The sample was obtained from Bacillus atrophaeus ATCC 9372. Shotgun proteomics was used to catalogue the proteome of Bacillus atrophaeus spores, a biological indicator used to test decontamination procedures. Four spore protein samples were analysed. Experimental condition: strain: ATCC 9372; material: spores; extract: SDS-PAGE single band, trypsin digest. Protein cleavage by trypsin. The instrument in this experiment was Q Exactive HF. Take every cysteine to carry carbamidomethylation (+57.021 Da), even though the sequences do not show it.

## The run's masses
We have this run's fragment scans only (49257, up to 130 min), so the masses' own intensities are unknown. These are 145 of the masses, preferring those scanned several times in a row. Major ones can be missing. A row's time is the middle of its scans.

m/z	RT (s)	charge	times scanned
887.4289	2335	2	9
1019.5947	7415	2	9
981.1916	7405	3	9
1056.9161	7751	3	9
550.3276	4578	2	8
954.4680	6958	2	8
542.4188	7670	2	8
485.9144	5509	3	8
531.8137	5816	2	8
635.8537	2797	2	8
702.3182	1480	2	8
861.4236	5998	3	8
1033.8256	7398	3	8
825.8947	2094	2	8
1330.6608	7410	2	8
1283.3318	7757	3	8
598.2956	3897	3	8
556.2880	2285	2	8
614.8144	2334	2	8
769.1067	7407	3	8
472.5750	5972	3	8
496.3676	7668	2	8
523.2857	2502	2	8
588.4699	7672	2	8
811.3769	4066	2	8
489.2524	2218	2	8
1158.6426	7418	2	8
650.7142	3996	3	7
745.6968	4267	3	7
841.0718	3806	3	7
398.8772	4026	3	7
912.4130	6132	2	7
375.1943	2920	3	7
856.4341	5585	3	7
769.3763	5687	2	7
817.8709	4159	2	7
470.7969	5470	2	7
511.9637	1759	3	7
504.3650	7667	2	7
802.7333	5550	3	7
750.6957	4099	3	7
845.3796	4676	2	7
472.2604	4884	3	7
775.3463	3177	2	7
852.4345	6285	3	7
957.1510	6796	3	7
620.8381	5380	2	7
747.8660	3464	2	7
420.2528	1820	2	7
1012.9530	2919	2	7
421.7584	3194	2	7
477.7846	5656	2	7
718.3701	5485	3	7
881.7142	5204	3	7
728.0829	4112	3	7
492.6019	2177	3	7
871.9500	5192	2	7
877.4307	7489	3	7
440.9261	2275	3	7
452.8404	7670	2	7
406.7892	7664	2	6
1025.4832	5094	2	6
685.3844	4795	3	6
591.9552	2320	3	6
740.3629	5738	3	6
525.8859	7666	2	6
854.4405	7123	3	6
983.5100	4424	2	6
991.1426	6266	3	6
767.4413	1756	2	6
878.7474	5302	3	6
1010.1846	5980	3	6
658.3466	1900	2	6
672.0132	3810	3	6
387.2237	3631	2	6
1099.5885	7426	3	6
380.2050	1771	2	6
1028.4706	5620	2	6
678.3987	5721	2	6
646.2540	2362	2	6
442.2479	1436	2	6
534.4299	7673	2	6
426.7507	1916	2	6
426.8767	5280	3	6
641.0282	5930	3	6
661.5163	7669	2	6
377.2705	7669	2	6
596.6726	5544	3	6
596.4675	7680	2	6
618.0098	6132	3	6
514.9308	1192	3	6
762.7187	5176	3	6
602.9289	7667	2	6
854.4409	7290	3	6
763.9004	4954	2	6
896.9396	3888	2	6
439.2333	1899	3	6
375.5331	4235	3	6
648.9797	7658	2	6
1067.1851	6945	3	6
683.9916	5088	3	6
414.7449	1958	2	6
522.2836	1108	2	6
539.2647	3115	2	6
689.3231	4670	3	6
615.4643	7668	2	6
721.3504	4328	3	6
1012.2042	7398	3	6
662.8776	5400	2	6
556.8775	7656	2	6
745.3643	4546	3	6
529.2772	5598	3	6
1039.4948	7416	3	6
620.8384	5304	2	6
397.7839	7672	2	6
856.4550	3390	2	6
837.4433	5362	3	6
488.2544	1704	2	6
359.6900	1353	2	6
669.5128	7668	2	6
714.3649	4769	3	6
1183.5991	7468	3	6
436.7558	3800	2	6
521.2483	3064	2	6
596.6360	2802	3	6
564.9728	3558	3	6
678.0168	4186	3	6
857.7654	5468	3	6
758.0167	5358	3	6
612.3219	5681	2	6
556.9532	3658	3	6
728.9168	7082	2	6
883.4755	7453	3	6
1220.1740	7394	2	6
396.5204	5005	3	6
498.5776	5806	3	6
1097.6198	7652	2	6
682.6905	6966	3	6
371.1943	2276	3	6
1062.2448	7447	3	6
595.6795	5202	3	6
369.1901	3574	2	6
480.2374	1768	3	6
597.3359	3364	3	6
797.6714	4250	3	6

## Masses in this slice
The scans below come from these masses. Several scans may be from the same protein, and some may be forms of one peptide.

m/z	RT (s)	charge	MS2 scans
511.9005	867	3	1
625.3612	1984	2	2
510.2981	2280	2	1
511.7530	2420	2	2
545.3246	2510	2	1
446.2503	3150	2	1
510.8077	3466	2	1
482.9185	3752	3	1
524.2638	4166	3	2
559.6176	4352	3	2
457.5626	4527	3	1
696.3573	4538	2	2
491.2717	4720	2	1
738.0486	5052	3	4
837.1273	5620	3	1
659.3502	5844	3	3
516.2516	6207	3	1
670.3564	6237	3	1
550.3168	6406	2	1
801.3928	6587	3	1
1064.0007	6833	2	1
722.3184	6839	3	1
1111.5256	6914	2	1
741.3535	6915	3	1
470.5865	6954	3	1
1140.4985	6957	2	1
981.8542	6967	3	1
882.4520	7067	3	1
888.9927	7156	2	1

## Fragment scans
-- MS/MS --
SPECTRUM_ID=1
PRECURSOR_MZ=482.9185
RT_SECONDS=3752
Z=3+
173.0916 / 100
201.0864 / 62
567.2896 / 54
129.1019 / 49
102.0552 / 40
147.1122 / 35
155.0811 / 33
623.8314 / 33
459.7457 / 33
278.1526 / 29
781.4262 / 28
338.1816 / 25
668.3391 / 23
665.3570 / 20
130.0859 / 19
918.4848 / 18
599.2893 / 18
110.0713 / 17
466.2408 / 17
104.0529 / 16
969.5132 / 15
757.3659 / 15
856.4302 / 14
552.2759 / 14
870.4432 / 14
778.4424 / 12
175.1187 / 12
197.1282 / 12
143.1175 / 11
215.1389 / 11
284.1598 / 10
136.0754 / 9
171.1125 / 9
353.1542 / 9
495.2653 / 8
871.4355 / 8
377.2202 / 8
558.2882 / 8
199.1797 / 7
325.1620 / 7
Fragment ions: a2 173.0916; b2 201.0864; y10++ 567.2896; y1-H2O 129.1019; imm E 102.0552; y1 147.1122; y11++ 623.8314; y7++ 459.7457; y2 278.1526; y6 781.4262; y5 668.3391; y1-NH3 130.0859; y7 918.4848; imm H 110.0713; imm M 104.0529; internal-IG-CO 143.1175; imm Y 136.0754; internal-IG 171.1125; internal-GSAH 353.1542; y8++ 495.2653; y3 377.2202; y10-H2O++ 558.2882
Possible peptides: {"AEIGSAHLYQVMK": 0.99}

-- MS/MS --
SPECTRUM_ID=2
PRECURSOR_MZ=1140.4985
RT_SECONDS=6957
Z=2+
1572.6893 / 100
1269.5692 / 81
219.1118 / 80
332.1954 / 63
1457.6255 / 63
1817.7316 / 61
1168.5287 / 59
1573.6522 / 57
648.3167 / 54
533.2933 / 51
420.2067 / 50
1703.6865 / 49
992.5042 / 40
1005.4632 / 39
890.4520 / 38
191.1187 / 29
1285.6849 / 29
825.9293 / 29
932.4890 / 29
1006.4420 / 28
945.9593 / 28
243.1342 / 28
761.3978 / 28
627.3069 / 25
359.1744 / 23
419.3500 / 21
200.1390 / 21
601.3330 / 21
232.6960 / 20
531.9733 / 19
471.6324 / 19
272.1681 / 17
Fragment ions: y14 1572.6893; y11 1269.5692; b2 219.1118; b3 332.1954; y13 1457.6255; y16 1817.7316; y10 1168.5287; y6 648.3167; y5 533.2933; y4 420.2067; y15 1703.6865; y9 1005.4632; y8 890.4520; a2 191.1187; internal-EL 243.1342; y7 761.3978; internal-LMN 359.1744
Possible peptides: {"FALMNMDGMTYDELDLSGEK": 0.99}

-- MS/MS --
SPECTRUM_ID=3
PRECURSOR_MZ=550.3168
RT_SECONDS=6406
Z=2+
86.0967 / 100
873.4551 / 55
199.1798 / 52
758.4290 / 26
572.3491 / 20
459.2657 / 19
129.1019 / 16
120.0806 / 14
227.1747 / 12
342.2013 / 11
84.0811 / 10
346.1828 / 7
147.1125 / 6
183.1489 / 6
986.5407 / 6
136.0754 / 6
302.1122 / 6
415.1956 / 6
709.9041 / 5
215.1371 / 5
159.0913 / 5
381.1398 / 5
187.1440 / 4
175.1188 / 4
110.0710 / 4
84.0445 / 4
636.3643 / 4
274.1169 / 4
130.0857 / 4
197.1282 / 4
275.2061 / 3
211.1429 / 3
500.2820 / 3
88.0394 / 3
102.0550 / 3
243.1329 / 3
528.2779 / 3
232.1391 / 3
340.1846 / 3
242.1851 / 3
Fragment ions: imm L/I 86.0967; y7 873.4551; a2 199.1798; y6 758.4290; y5 572.3491; y4 459.2657; b2 227.1747; b3 342.2013; y3 346.1828; y8 986.5407; internal-DW 302.1122; internal-IDW 415.1956; imm W 159.0913; y1 175.1188; internal-DW-CO 274.1169; a4 500.2820; imm D 88.0394; b4 528.2779; y2 232.1391
Possible peptides: {"IIDWILNGR": 0.99}

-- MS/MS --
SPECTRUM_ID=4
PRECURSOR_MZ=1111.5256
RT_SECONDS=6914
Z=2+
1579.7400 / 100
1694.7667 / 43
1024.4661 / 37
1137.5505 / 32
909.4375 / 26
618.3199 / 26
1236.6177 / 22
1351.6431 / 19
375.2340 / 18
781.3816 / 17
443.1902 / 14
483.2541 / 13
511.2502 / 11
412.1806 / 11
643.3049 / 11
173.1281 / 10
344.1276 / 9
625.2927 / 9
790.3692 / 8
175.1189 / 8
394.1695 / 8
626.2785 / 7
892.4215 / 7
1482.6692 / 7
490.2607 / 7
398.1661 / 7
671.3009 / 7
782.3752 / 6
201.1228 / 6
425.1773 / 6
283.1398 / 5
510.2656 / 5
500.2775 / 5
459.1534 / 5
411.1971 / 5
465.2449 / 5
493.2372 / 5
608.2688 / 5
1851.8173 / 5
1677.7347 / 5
Fragment ions: y14 1579.7400; y15 1694.7667; y9 1024.4661; y10 1137.5505; y8 909.4375; y6 618.3199; y11 1236.6177; y12 1351.6431; y3 375.2340; y7 781.3816; b6-NH3 511.2502; b5-NH3 412.1806; b7 643.3049; a2 173.1281; internal-DPM 344.1276; b7-H2O 625.2927; y14++ 790.3692; y1 175.1189; b7-NH3 626.2785; y8-NH3 892.4215; y4 490.2607; internal-PMDVID 671.3009; b2 201.1228; b6-H2O 510.2656; internal-DPMD 459.1534; b5-H2O 411.1971; y15-NH3 1677.7347
Possible peptides: {"SLGNGVDPMDVIDQYGADSLR": 0.99}

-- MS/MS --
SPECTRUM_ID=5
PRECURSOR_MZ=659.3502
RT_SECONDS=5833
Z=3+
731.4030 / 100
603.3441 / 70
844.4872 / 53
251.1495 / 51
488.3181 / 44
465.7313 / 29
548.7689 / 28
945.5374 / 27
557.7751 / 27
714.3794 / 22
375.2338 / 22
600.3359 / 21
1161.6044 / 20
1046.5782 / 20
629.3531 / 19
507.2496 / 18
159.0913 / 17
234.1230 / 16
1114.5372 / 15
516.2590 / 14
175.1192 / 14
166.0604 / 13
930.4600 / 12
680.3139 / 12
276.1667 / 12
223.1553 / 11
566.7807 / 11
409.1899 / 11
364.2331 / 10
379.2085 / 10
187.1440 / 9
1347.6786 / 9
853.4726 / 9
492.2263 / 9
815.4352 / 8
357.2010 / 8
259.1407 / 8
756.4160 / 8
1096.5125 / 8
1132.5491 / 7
Fragment ions: y6 731.4030; y5 603.3441; y7 844.4872; b2 251.1495; y4 488.3181; b8++ 465.7313; y8 945.5374; b10-H2O++ 557.7751; y6-NH3 714.3794; y3 375.2338; y10 1161.6044; y9 1046.5782; b6 629.3531; b9-H2O++ 507.2496; imm W 159.0913; b10-H2O 1114.5372; b9++ 516.2590; y1 175.1192; b8 930.4600; y2 276.1667; a2 223.1553; b10++ 566.7807; b3 364.2331; internal-LGHA 379.2085; y11 1347.6786; b7 815.4352; y6-H2O++ 357.2010; y2-NH3 259.1407; b10 1132.5491
Possible peptides: {"LHLGHAWDTTLQDIVTR": 0.99}

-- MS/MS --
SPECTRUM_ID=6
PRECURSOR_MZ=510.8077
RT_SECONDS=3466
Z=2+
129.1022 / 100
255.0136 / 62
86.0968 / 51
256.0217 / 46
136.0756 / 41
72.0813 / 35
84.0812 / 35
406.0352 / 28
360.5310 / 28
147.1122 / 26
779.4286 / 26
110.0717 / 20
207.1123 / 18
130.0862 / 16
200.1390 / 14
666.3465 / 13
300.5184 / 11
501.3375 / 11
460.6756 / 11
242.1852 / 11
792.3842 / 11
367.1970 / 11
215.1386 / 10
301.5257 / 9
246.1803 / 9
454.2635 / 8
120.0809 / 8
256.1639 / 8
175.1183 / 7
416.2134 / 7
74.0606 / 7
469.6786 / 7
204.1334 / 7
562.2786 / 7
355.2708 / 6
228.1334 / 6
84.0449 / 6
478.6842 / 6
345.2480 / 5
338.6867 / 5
Fragment ions: y1-H2O 129.1022; imm L/I 86.0968; imm Y 136.0756; imm K-NH3 84.0812; y1 147.1122; y7 779.4286; y1-NH3 130.0862; y6 666.3465; b2 242.1852; y3 367.1970; y8++ 454.2635; y2 204.1334; b3 355.2708; imm E-H2O 84.0449
Possible peptides: {"LKIGLEYGK": 0.99}

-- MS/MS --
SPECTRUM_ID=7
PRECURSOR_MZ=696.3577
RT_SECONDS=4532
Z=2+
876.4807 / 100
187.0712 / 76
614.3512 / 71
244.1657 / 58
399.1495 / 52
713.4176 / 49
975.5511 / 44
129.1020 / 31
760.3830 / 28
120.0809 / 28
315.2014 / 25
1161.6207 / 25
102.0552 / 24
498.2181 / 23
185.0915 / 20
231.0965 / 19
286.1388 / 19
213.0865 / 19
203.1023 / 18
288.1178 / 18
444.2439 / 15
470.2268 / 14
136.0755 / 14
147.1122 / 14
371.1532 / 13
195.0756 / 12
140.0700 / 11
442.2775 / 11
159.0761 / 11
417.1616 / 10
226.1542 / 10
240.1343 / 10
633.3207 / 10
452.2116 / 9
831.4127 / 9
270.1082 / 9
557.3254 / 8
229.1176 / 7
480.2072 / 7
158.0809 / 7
Fragment ions: y8 876.4807; internal-GE 187.0712; y6 614.3512; y2 244.1657; b4-H2O 399.1495; y7 713.4176; y9 975.5511; y1-H2O 129.1020; y3 315.2014; y11 1161.6207; a1 102.0552; b5-H2O 498.2181; b2 231.0965; internal-GEV 286.1388; b2-H2O 213.0865; a2 203.1023; b3 288.1178; y4 444.2439; imm Y 136.0755; y1 147.1122; internal-TG 159.0761; b4 417.1616; y2-H2O 226.1542; b3-H2O 270.1082; y5 557.3254; internal-EV 229.1176
Possible peptides: {"ETGEVYVGLEAPK": 0.99}

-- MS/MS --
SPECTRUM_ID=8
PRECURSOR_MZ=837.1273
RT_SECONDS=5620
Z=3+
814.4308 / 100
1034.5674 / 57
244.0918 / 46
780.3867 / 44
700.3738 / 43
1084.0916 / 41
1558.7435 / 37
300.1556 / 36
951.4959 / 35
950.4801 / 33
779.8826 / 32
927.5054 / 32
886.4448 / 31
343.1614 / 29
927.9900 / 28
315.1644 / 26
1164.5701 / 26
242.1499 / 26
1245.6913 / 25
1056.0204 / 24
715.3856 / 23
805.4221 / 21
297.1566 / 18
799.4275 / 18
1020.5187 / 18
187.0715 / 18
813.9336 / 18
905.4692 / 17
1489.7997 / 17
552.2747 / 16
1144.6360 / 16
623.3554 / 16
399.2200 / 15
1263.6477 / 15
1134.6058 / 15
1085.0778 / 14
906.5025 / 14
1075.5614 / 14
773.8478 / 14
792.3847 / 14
Fragment ions: y20++ 1034.5674; b3 244.0918; y21++ 1084.0916; y18++ 927.5054; b4 343.1614; a4 315.1644; y15-NH3++ 805.4221; y15++ 813.9336; y14 1489.7997
Possible peptides: {"GDAVVTIGGLHGTVDSIDESKVVIK": 0.90}

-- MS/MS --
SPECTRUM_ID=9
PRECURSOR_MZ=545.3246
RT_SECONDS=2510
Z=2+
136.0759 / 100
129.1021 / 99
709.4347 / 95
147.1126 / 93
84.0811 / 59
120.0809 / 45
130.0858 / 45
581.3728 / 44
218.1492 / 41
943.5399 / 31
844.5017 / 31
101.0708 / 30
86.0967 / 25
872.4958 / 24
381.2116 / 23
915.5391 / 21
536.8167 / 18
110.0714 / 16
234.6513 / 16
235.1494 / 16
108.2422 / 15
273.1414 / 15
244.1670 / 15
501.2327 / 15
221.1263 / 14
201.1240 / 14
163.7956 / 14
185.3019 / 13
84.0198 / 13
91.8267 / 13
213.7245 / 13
Fragment ions: imm Y 136.0759; y1-H2O 129.1021; b6 709.4347; y1 147.1126; imm K-NH3 84.0811; y1-NH3 130.0858; b5 581.3728; y2 218.1492; b8 943.5399; a7 844.5017; imm Q 101.0708; imm L/I 86.0967; b7 872.4958; y3 381.2116; a8 915.5391; b4++ 234.6513; y2-NH3 201.1240
Possible peptides: {"RTLPLQYAK": 0.99}

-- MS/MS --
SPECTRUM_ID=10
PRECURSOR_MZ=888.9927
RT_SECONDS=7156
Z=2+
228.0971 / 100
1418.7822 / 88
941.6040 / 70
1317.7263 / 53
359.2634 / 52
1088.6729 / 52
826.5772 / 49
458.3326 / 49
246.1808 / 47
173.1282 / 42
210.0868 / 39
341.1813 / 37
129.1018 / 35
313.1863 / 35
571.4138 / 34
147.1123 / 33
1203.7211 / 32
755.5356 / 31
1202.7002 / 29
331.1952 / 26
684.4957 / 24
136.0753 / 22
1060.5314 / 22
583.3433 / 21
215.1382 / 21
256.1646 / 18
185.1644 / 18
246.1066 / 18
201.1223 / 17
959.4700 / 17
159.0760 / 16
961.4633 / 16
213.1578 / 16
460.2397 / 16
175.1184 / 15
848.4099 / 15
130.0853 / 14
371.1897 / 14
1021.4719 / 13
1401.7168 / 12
Fragment ions: b3-H2O 228.0971; y13 1418.7822; y9 941.6040; y12 1317.7263; y3 359.2634; y10 1088.6729; y8 826.5772; y4 458.3326; y2 246.1808; internal-SI-CO 173.1282; b4-H2O 341.1813; y1-H2O 129.1018; y5 571.4138; y1 147.1123; y7 755.5356; y11 1202.7002; y6 684.4957; internal-IT 215.1382; internal-AAL 256.1646; internal-LV-CO 185.1644; b3 246.1066; internal-SI 201.1223; b2 159.0760; internal-LV 213.1578; b5 460.2397; y1-NH3 130.0853; internal-DAAL 371.1897
Possible peptides: {"ASSITDNFDAALLVIVK": 0.99}

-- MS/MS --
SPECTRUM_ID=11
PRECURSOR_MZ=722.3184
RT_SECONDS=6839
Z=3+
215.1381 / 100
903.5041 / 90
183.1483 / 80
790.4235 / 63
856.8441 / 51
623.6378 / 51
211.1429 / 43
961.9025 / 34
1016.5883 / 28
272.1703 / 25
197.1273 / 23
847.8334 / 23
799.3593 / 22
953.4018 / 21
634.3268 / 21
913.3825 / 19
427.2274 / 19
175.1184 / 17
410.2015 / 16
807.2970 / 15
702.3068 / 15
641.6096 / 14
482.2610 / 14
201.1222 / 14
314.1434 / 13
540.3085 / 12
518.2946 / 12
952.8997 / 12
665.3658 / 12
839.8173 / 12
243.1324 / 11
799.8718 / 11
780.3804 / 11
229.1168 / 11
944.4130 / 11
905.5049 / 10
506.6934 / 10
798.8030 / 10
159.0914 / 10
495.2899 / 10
Fragment ions: a2 215.1381; y16++ 856.8441; y18++ 961.9025; y16-H2O++ 847.8334; y18-NH3++ 953.4018; y17++ 913.3825; y15++ 807.2970; y13++ 702.3068; y18+++ 641.6096; y6 518.2946; y18-H2O++ 952.8997; y7 665.3658; b2 243.1324; y8 780.3804; y15-NH3++ 798.8030
Possible peptides: {"EIPIVGDDYVDMDFGSGAVK + a calcium ion in place of two protons (+37.947 Da) (site open)": 0.40, "anything else": 0.60}

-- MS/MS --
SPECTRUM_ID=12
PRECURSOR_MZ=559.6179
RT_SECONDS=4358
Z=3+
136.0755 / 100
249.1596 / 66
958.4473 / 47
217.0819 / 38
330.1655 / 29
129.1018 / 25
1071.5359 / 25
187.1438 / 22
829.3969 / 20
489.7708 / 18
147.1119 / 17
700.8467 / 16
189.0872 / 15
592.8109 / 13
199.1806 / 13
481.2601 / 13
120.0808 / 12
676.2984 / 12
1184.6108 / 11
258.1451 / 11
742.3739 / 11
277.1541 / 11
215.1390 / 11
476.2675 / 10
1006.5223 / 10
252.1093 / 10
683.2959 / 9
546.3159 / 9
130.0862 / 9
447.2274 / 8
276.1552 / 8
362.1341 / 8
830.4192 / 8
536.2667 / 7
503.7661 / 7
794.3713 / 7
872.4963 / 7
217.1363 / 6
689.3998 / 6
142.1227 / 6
Fragment ions: imm Y 136.0755; a2 249.1596; y8 958.4473; internal-SE 217.0819; internal-SEL 330.1655; y1-H2O 129.1018; y9 1071.5359; y7 829.3969; y1 147.1119; y12++ 700.8467; internal-SE-CO 189.0872; y10++ 592.8109; y10 1184.6108; y2-H2O 258.1451; y6 742.3739; b2 277.1541; y4 476.2675; y1-NH3 130.0862; y2 276.1552; b7-H2O 830.4192; y9++ 536.2667
Possible peptides: {"LYSELIESHESLEK": 0.99}

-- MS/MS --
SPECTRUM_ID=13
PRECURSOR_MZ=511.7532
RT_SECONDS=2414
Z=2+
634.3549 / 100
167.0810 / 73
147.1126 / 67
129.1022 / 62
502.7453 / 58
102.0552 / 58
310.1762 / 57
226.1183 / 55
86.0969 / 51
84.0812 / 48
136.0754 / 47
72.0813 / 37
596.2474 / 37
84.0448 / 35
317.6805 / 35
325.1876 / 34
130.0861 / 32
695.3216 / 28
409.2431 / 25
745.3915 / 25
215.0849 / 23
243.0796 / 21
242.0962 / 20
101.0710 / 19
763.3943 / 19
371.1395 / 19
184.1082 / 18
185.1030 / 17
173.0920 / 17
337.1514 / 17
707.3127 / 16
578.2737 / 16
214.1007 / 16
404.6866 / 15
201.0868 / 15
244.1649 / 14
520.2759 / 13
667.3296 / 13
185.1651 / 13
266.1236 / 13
Fragment ions: y5 634.3549; y1 147.1126; y1-H2O 129.1022; precursor-H2O++ 502.7453; imm E 102.0552; y2 310.1762; internal-PQ 226.1183; imm K-NH3 84.0812; imm Y 136.0754; imm V 72.0813; b5-H2O 596.2474; imm E-H2O 84.0448; y5++ 317.6805; internal-PQV 325.1876; y1-NH3 130.0861; b6-H2O 695.3216; y3 409.2431; y6-H2O 745.3915; b2-NH3 243.0796; b2-H2O 242.0962; a1 101.0710; y6 763.3943; b3-H2O 371.1395; y4-NH3 520.2759
Possible peptides: {"QMEPQVYK": 0.99}

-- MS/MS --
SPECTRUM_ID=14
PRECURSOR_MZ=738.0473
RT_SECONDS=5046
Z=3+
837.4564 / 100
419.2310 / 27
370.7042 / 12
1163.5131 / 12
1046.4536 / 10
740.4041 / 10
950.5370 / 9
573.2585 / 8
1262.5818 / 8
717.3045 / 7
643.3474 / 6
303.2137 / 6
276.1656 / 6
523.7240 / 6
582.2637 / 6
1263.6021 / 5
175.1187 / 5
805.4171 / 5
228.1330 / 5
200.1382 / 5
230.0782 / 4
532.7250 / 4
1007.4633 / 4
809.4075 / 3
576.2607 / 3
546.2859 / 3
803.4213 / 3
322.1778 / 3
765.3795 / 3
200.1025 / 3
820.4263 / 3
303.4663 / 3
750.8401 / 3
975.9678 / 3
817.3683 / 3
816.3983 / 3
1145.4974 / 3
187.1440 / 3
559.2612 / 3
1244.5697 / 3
Fragment ions: y8 837.4564; y8++ 419.2310; y7++ 370.7042; b10 1163.5131; b9-H2O 1046.4536; y7 740.4041; y9 950.5370; b10-H2O++ 573.2585; b11 1262.5818; b6 717.3045; y6 643.3474; b9-H2O++ 523.7240; b10++ 582.2637; y1 175.1187; b2 230.0782; b9++ 532.7250; internal-PYSVV 546.2859; y6++ 322.1778; y8-NH3 820.4263; b10-H2O 1145.4974; b11-H2O 1244.5697
Possible peptides: {"NDETKEPYSVVIPPPNVTGR": 0.90}

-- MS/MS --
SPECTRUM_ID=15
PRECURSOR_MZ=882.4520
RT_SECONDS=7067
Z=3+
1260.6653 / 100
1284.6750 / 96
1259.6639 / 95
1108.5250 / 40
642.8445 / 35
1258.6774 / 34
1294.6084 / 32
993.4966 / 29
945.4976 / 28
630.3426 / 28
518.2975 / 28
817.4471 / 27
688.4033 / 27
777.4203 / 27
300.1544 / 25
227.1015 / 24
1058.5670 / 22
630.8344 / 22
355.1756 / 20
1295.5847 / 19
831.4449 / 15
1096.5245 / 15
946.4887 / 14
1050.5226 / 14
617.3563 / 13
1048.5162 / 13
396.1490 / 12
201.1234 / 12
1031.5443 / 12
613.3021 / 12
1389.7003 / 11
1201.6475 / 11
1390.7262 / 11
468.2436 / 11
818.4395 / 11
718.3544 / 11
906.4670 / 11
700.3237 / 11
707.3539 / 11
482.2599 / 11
Fragment ions: y12 1284.6750; y12++ 642.8445; y9 945.4976; y5 518.2975; y8 817.4471; y7 688.4033; b3 300.1544; y10 1058.5670; y6 617.3563; b6-H2O 613.3021; internal-PELQ 468.2436; b7 718.3544; b7-H2O 700.3237; b5-H2O 482.2599
Possible peptides: {"ADIISMSLGGP[Oxidation]SDVPELQEAVSNAVK isolated at M+2": 0.50, "ADIISM[Oxidation]SLGGPSDVPELQEAVSNAVK isolated at M+2": 0.35}

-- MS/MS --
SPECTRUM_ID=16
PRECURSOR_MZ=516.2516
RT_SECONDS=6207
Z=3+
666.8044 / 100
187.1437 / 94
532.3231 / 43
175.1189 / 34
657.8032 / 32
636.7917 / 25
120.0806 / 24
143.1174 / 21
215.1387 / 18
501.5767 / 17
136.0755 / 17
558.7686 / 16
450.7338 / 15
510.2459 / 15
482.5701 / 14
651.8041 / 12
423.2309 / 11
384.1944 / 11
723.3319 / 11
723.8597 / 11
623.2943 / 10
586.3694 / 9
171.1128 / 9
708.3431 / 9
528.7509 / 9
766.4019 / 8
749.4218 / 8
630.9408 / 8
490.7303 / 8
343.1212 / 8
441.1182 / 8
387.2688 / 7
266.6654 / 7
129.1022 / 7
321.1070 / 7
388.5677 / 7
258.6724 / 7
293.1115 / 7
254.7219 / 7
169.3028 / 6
Fragment ions: y11++ 666.8044; a2 187.1437; y1 175.1189; y11-H2O++ 657.8032; b2 215.1387; imm Y 136.0755; y9++ 558.7686; precursor-H2O+++ 510.2459; y12+++ 482.5701; y10++ 623.2943; y5 586.3694; y6 749.4218; y3 387.2688
Possible peptides: {"TLSESEIYAQLVR and a calcium ion in place of two protons (+37.947 Da), position not fixed by the fragments": 0.90}

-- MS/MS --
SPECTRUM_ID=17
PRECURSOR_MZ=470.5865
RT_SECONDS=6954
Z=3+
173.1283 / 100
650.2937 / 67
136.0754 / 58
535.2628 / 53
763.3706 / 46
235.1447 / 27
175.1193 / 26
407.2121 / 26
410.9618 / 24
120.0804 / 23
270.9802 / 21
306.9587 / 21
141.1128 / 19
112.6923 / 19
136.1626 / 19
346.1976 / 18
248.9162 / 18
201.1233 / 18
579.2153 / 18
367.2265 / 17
Fragment ions: a2 173.1283; y5 650.2937; imm Y 136.0754; y4 535.2628; y6 763.3706; y1 175.1193; y3 407.2121; b2 201.1233
Possible peptides: {"SILAYVLDQTMR": 0.99}

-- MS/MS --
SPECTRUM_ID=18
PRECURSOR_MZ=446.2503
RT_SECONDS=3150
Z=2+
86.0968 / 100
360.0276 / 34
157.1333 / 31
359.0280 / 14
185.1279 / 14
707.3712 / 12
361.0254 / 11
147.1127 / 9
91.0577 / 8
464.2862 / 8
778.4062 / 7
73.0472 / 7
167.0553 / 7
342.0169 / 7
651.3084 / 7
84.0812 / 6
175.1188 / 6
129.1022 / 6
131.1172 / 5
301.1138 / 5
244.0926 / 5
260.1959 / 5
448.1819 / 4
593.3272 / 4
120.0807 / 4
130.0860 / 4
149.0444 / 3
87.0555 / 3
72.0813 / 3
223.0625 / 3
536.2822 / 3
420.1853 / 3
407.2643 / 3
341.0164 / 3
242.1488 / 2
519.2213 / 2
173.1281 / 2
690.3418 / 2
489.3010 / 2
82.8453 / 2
Fragment ions: imm L/I 86.0968; a2 157.1333; b2 185.1279; y6 707.3712; y1 147.1127; y4 464.2862; y7 778.4062; imm K-NH3 84.0812; y1-H2O 129.1022; internal-NEG 301.1138; internal-NE 244.0926; y2 260.1959; internal-NEGF 448.1819; y5 593.3272; imm F 120.0807; y1-NH3 130.0860; imm N 87.0555; y3 407.2643; y6-NH3 690.3418
Possible peptides: {"LANEGFIK": 0.99}

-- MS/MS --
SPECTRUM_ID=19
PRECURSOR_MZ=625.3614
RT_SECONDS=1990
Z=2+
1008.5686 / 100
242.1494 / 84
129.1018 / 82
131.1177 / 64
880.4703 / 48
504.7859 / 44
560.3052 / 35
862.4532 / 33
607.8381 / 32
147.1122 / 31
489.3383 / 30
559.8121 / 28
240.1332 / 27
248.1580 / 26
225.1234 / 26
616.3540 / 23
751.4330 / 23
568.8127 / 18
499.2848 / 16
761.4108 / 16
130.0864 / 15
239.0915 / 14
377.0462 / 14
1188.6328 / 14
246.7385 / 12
Fragment ions: y8 1008.5686; b2 242.1494; y1-H2O 129.1018; y7 880.4703; y8++ 504.7859; y9-NH3++ 560.3052; y7-H2O 862.4532; y1 147.1122; y4 489.3383; y9-H2O++ 559.8121; y2 248.1580; b2-NH3 225.1234; precursor-H2O++ 616.3540; y6 751.4330; y9++ 568.8127; b4 499.2848; y1-NH3 130.0864
Possible peptides: {"LQKEFDKLTK": 0.99}

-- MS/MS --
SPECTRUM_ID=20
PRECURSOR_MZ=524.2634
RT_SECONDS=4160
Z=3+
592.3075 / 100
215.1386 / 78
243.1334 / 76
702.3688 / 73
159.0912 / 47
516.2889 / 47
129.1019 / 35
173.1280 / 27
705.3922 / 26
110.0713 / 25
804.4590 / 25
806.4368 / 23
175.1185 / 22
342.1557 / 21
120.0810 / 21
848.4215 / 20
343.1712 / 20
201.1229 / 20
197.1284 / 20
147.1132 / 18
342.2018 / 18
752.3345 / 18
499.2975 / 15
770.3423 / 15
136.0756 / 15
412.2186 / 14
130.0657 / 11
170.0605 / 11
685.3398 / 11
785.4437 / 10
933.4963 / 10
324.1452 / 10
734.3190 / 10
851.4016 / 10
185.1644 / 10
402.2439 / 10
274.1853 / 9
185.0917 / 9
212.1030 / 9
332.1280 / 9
Fragment ions: y5 702.3688; imm W 159.0912; y4 516.2889; imm H 110.0713; y1 175.1185; b3 342.1557; imm F 120.0810; y5-NH3++ 343.1712; b7-H2O 752.3345; b7 770.3423; y5-NH3 685.3398; b3-H2O 324.1452; b8-H2O 851.4016; y3 402.2439; y2 274.1853
Possible peptides: {"GFHPETTVWNQVR": 0.99}
Likely interfering peptide: LEVLPGYQK (2+), giving y1 147.1132; b2 243.1334; b3 342.2018; y5 592.3075; y6 705.3922; y7 804.4590; y8 933.4963

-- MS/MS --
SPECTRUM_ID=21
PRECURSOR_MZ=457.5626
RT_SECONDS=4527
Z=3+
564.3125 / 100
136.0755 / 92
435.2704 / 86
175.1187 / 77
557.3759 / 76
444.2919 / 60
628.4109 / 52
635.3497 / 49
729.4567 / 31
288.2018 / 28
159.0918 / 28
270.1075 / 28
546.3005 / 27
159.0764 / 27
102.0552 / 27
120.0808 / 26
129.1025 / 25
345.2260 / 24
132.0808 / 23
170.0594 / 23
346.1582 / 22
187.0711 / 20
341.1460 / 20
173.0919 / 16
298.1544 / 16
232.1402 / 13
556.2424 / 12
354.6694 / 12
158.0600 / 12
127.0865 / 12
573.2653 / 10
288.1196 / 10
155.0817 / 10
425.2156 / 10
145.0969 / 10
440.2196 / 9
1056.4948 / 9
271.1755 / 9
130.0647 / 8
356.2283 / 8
Fragment ions: y4 564.3125; imm Y 136.0755; y3 435.2704; y1 175.1187; y5 635.3497; y2 288.2018; imm W 159.0918; y4-H2O 546.3005; imm E 102.0552; imm F 120.0808; b2-NH3 298.1544; b4-NH3 556.2424; b4 573.2653; y8 1056.4948; y2-NH3 271.1755
Possible peptides: {"WKEEYAEFIR": 0.99}

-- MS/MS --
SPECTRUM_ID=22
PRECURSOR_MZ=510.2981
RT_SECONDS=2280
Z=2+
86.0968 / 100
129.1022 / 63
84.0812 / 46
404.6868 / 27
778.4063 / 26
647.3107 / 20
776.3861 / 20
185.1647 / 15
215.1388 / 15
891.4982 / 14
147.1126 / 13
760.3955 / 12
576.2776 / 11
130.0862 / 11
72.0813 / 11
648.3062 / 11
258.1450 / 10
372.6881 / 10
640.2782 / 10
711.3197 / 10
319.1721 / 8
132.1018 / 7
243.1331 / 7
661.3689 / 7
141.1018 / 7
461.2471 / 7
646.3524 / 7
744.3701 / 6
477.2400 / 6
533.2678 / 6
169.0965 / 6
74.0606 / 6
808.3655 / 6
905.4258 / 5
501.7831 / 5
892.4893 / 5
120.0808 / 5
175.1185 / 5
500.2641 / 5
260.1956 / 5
Relative to scan 18, the neutral mass is about 128.10 Da heavier. Recurring here: scan 18's y1, y2 and y7.
Fragment ions: imm L/I 86.0968; y1-H2O 129.1022; imm K-NH3 84.0812; y7 778.4063; y8 891.4982; y1 147.1126; b7 760.3955; y1-NH3 130.0862; precursor-NH3++ 501.7831; imm F 120.0808; y2 260.1956
Possible peptides: {"KLANEGFIK": 0.99}

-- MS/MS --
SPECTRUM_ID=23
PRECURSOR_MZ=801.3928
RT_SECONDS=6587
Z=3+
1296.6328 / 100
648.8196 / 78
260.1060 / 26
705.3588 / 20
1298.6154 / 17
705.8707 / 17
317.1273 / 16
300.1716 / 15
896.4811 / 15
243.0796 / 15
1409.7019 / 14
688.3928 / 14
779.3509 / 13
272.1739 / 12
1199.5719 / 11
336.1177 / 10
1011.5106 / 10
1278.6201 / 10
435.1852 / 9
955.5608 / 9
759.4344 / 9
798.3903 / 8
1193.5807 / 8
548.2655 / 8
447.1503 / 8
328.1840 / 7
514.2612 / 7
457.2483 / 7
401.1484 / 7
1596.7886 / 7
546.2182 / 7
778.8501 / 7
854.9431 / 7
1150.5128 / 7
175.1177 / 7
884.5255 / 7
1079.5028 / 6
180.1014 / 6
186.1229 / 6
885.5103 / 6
Fragment ions: y13 1296.6328; y13++ 648.8196; b2 260.1060; y14++ 705.3588; b3 317.1273; y9 896.4811; b2-NH3 243.0796; y14 1409.7019; y7 688.3928; y12 1199.5719; internal-GYD 336.1177; y10 1011.5106; y13-H2O 1278.6201; internal-GYDV 435.1852; y8 759.4344; y15++ 798.3903; internal-DVL 328.1840; internal-DVLW 514.2612; internal-PGMD 401.1484; y16++ 854.9431
Possible peptides: {"MQGYDVLWLPGMDHAGIATQAK": 0.99}

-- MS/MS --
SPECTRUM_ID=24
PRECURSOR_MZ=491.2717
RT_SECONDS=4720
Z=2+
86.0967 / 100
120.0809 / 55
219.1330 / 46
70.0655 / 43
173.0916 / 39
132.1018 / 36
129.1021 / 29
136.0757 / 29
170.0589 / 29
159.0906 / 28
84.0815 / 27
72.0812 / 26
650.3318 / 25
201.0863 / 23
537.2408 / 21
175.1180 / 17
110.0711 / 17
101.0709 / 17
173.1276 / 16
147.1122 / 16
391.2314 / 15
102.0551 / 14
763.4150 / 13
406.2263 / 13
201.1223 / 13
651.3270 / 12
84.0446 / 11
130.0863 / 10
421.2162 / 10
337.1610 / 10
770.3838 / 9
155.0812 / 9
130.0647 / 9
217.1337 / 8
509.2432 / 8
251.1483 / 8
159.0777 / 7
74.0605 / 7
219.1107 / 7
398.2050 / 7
Fragment ions: imm L/I 86.0967; y2 219.1330; a2 173.0916; y1 132.1018; b6 650.3318; b2 201.0863; b5 537.2408; imm H 110.0711; imm Q 101.0709; y7++ 391.2314; imm E 102.0551; b7 763.4150; y2-H2O 201.1223; imm E-H2O 84.0446; internal-QAH 337.1610; a5 509.2432; internal-HL 251.1483
Possible peptides: {"AEQAHLLSL": 0.99}

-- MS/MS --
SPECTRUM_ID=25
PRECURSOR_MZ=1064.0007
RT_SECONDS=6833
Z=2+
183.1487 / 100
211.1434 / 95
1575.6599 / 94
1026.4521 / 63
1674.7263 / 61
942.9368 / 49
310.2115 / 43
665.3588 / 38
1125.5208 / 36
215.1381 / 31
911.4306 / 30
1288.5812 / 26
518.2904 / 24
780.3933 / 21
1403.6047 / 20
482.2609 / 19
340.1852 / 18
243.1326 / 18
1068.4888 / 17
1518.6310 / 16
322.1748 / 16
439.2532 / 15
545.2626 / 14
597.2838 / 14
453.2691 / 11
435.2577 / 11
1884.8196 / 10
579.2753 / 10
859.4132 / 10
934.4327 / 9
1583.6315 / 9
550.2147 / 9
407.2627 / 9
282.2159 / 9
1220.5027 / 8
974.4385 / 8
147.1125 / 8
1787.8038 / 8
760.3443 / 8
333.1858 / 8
Fragment ions: internal-IP-CO 183.1487; internal-IP 211.1434; y15 1575.6599; y10 1026.4521; y16 1674.7263; y18++ 942.9368; internal-PIV 310.2115; y7 665.3588; y11 1125.5208; a2 215.1381; y9 911.4306; y12 1288.5812; y6 518.2904; y8 780.3933; y13 1403.6047; internal-PIVGD 482.2609; b3 340.1852; b2 243.1326; y14 1518.6310; b3-H2O 322.1748; internal-PIVGDD 597.2838; b4 453.2691; b4-H2O 435.2577; y1 147.1125; y17 1787.8038
Possible peptides: {"EIPIVGDDYVDMDFGSGAVK": 0.99}

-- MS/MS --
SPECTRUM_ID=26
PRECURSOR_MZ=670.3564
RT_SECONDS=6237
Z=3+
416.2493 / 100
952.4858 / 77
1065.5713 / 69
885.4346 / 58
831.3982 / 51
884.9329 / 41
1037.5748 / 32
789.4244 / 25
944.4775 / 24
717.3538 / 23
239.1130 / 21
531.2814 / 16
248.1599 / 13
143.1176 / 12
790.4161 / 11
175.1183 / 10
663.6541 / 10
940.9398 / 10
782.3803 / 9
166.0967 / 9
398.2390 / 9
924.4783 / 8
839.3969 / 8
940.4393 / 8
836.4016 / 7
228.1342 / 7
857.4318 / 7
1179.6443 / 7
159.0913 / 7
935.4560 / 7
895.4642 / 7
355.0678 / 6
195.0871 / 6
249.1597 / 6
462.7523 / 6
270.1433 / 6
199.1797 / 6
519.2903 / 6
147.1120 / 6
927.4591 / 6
Fragment ions: y4 416.2493; b8 952.4858; b9 1065.5713; y7 831.3982; a9 1037.5748; b7 789.4244; y8 944.4775; y6 717.3538; y5 531.2814; y2 248.1599; a2 143.1176; y4-H2O 398.2390; internal-IN 228.1342; imm W 159.0913; b8-NH3 935.4560; internal-PAT 270.1433; y1 147.1120; y8-NH3 927.4591
Possible peptides: {"GLIYRGEYIINWDPATK": 0.99}

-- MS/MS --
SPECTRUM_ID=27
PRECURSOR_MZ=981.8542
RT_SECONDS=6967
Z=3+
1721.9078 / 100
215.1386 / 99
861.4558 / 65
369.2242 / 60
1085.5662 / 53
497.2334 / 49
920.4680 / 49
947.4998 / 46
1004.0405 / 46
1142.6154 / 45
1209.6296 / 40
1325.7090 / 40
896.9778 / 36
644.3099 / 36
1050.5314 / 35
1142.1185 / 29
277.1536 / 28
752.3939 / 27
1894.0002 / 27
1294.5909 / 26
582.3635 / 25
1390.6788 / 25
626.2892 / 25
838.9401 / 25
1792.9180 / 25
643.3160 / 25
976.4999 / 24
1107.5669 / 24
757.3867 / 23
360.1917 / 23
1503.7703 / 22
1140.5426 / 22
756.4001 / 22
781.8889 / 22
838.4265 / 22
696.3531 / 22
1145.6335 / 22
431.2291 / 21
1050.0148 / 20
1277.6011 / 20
Fragment ions: y16 1721.9078; b2 215.1386; y16++ 861.4558; y20++ 1085.5662; b6-NH3 497.2334; y18++ 947.4998; y19++ 1004.0405; y21++ iso1 1142.6154; y12 1325.7090; y17++ 896.9778; b7-NH3 644.3099; y21++ 1142.1185; internal-LY 277.1536; y18 1894.0002; y5 582.3635; b7-H2O 643.3160; b8-NH3 757.3867; b8-H2O 756.4001
Possible peptides: {"TLAGNGFLYLTAPDALSEKAEQAHLLSL": 0.90}

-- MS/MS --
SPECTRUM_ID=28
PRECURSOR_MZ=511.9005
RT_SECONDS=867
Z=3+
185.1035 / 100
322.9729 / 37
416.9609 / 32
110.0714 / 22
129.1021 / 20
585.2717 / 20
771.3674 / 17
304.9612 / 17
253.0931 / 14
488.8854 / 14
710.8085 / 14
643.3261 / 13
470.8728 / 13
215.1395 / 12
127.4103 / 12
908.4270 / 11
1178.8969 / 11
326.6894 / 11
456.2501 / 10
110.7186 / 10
Fragment ions: imm H 110.0714; y5 585.2717; y7 771.3674; y12++ 710.8085; a2 215.1395; y8 908.4270
Possible peptides: {"IEDHMHSVGHSER": 0.90}

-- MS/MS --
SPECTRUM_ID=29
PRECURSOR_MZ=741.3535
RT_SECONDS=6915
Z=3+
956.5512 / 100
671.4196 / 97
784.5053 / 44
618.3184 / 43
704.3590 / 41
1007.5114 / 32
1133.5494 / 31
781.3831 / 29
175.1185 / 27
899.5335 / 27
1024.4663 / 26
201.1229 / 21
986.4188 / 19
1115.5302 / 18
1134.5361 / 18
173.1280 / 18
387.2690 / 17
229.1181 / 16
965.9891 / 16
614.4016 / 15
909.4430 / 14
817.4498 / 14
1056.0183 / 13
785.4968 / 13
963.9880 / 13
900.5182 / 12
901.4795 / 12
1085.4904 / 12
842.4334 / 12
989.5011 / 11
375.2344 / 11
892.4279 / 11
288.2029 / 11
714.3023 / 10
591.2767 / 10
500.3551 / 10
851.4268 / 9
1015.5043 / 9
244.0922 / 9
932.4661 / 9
Same neutral mass as scan 4, at another charge and at about the same time. The peaks in common include scan 4's b2, y1, y3, y6, y7, y8 and y9.
Fragment ions: y6 618.3184; y7 781.3831; y1 175.1185; y9 1024.4663; b2 201.1229; b10 986.4188; a2 173.1280; y8 909.4430; b11 1085.4904; y3 375.2344; y2 288.2029; internal-GAD 244.0922
Possible peptides: {"SLGNGVDPMDVIDQYGADSLR": 0.99}

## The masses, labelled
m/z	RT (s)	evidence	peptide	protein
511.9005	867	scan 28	IEDHMHSVGHSER	valS
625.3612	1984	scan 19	LQKEFDKLTK	valS
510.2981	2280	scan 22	KLANEGFIK	valS
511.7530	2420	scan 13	QMEPQVYK	Nucleotidyltransferase-like domain-containing protein (A0ABM5LU24)
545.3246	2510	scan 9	RTLPLQYAK	Intracellular serine protease (A0ABM5LVQ0)
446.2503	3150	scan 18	LANEGFIK	valS
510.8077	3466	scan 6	LKIGLEYGK	Nucleotidyltransferase-like domain-containing protein (A0ABM5LU24)
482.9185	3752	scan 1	AEIGSAHLYQVMK	Nucleotidyltransferase-like domain-containing protein (A0ABM5LU24)
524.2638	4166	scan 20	GFHPETTVWNQVR	Nucleotidyltransferase-like domain-containing protein (A0ABM5LU24)
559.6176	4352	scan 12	LYSELIESHESLEK	Nucleotidyltransferase-like domain-containing protein (A0ABM5LU24)
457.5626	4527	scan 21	WKEEYAEFIR	valS
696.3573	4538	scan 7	ETGEVYVGLEAPK	valS
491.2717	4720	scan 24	AEQAHLLSL	Intracellular serine protease (A0ABM5LVQ0)
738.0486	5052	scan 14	NDETKEPYSVVIPPPNVTGR	valS
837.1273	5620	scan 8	GDAVVTIGGLHGTVDSIDESKVVIK	yajC
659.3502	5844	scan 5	LHLGHAWDTTLQDIVTR	valS
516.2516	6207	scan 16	TLSESEIYAQLVR + a calcium ion in place of two protons (+37.947 Da) (site open)	Intracellular serine protease (A0ABM5LVQ0)
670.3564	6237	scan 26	GLIYRGEYIINWDPATK	valS
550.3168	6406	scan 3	IIDWILNGR	Nucleotidyltransferase-like domain-containing protein (A0ABM5LU24)
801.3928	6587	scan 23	MQGYDVLWLPGMDHAGIATQAK	valS
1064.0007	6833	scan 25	EIPIVGDDYVDMDFGSGAVK	valS
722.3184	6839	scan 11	EIPIVGDDYVDMDFGSGAVK with a calcium ion in place of two protons (+37.947 Da) (unlocalised) (only a guess)	valS, if the peptide is right
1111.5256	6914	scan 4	SLGNGVDPMDVIDQYGADSLR	valS
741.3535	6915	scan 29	SLGNGVDPMDVIDQYGADSLR	valS
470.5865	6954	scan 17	SILAYVLDQTMR	valS
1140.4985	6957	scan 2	FALMNMDGMTYDELDLSGEK	valS
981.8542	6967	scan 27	TLAGNGFLYLTAPDALSEKAEQAHLLSL	Intracellular serine protease (A0ABM5LVQ0)
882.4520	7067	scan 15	ADIISMSLGGP[Oxidation]SDVPELQEAVSNAVK isolated at M+2 (site uncertain)	Intracellular serine protease (A0ABM5LVQ0)
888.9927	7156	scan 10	ASSITDNFDAALLVIVK	Nucleotidyltransferase-like domain-containing protein (A0ABM5LU24)

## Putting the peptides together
- Scans 1, 3, 6, 10, 12, 13 and 20: 7 peptides of Nucleotidyltransferase-like domain-containing protein (BATR1942_01950, A0ABM5LU24). These scans cover residues 30-46, 86-94, 120-128, 168-202 and 219-231 of its 294 residues.
- Scans 2, 4, 5, 7, 14, 17, 18, 19, 21, 22, 23, 25, 26, 28 and 29: 14 peptides of Valine--tRNA ligase (valS, A0ABN3ZE92). These scans cover residues 35-71, 75-96, 123-132, 170-186, 258-277, 339-351, 425-437, 529-549, 585-604, 671-682, 822-831 and 839-847 of its 880 residues. Scan 11 may belong here too.
- Scans 9, 15, 16, 24 and 27: 5 peptides of Intracellular serine protease (BATR1942_04315, A0ABM5LVQ0). These scans cover residues 143-168 and 270-319 of its 319 residues.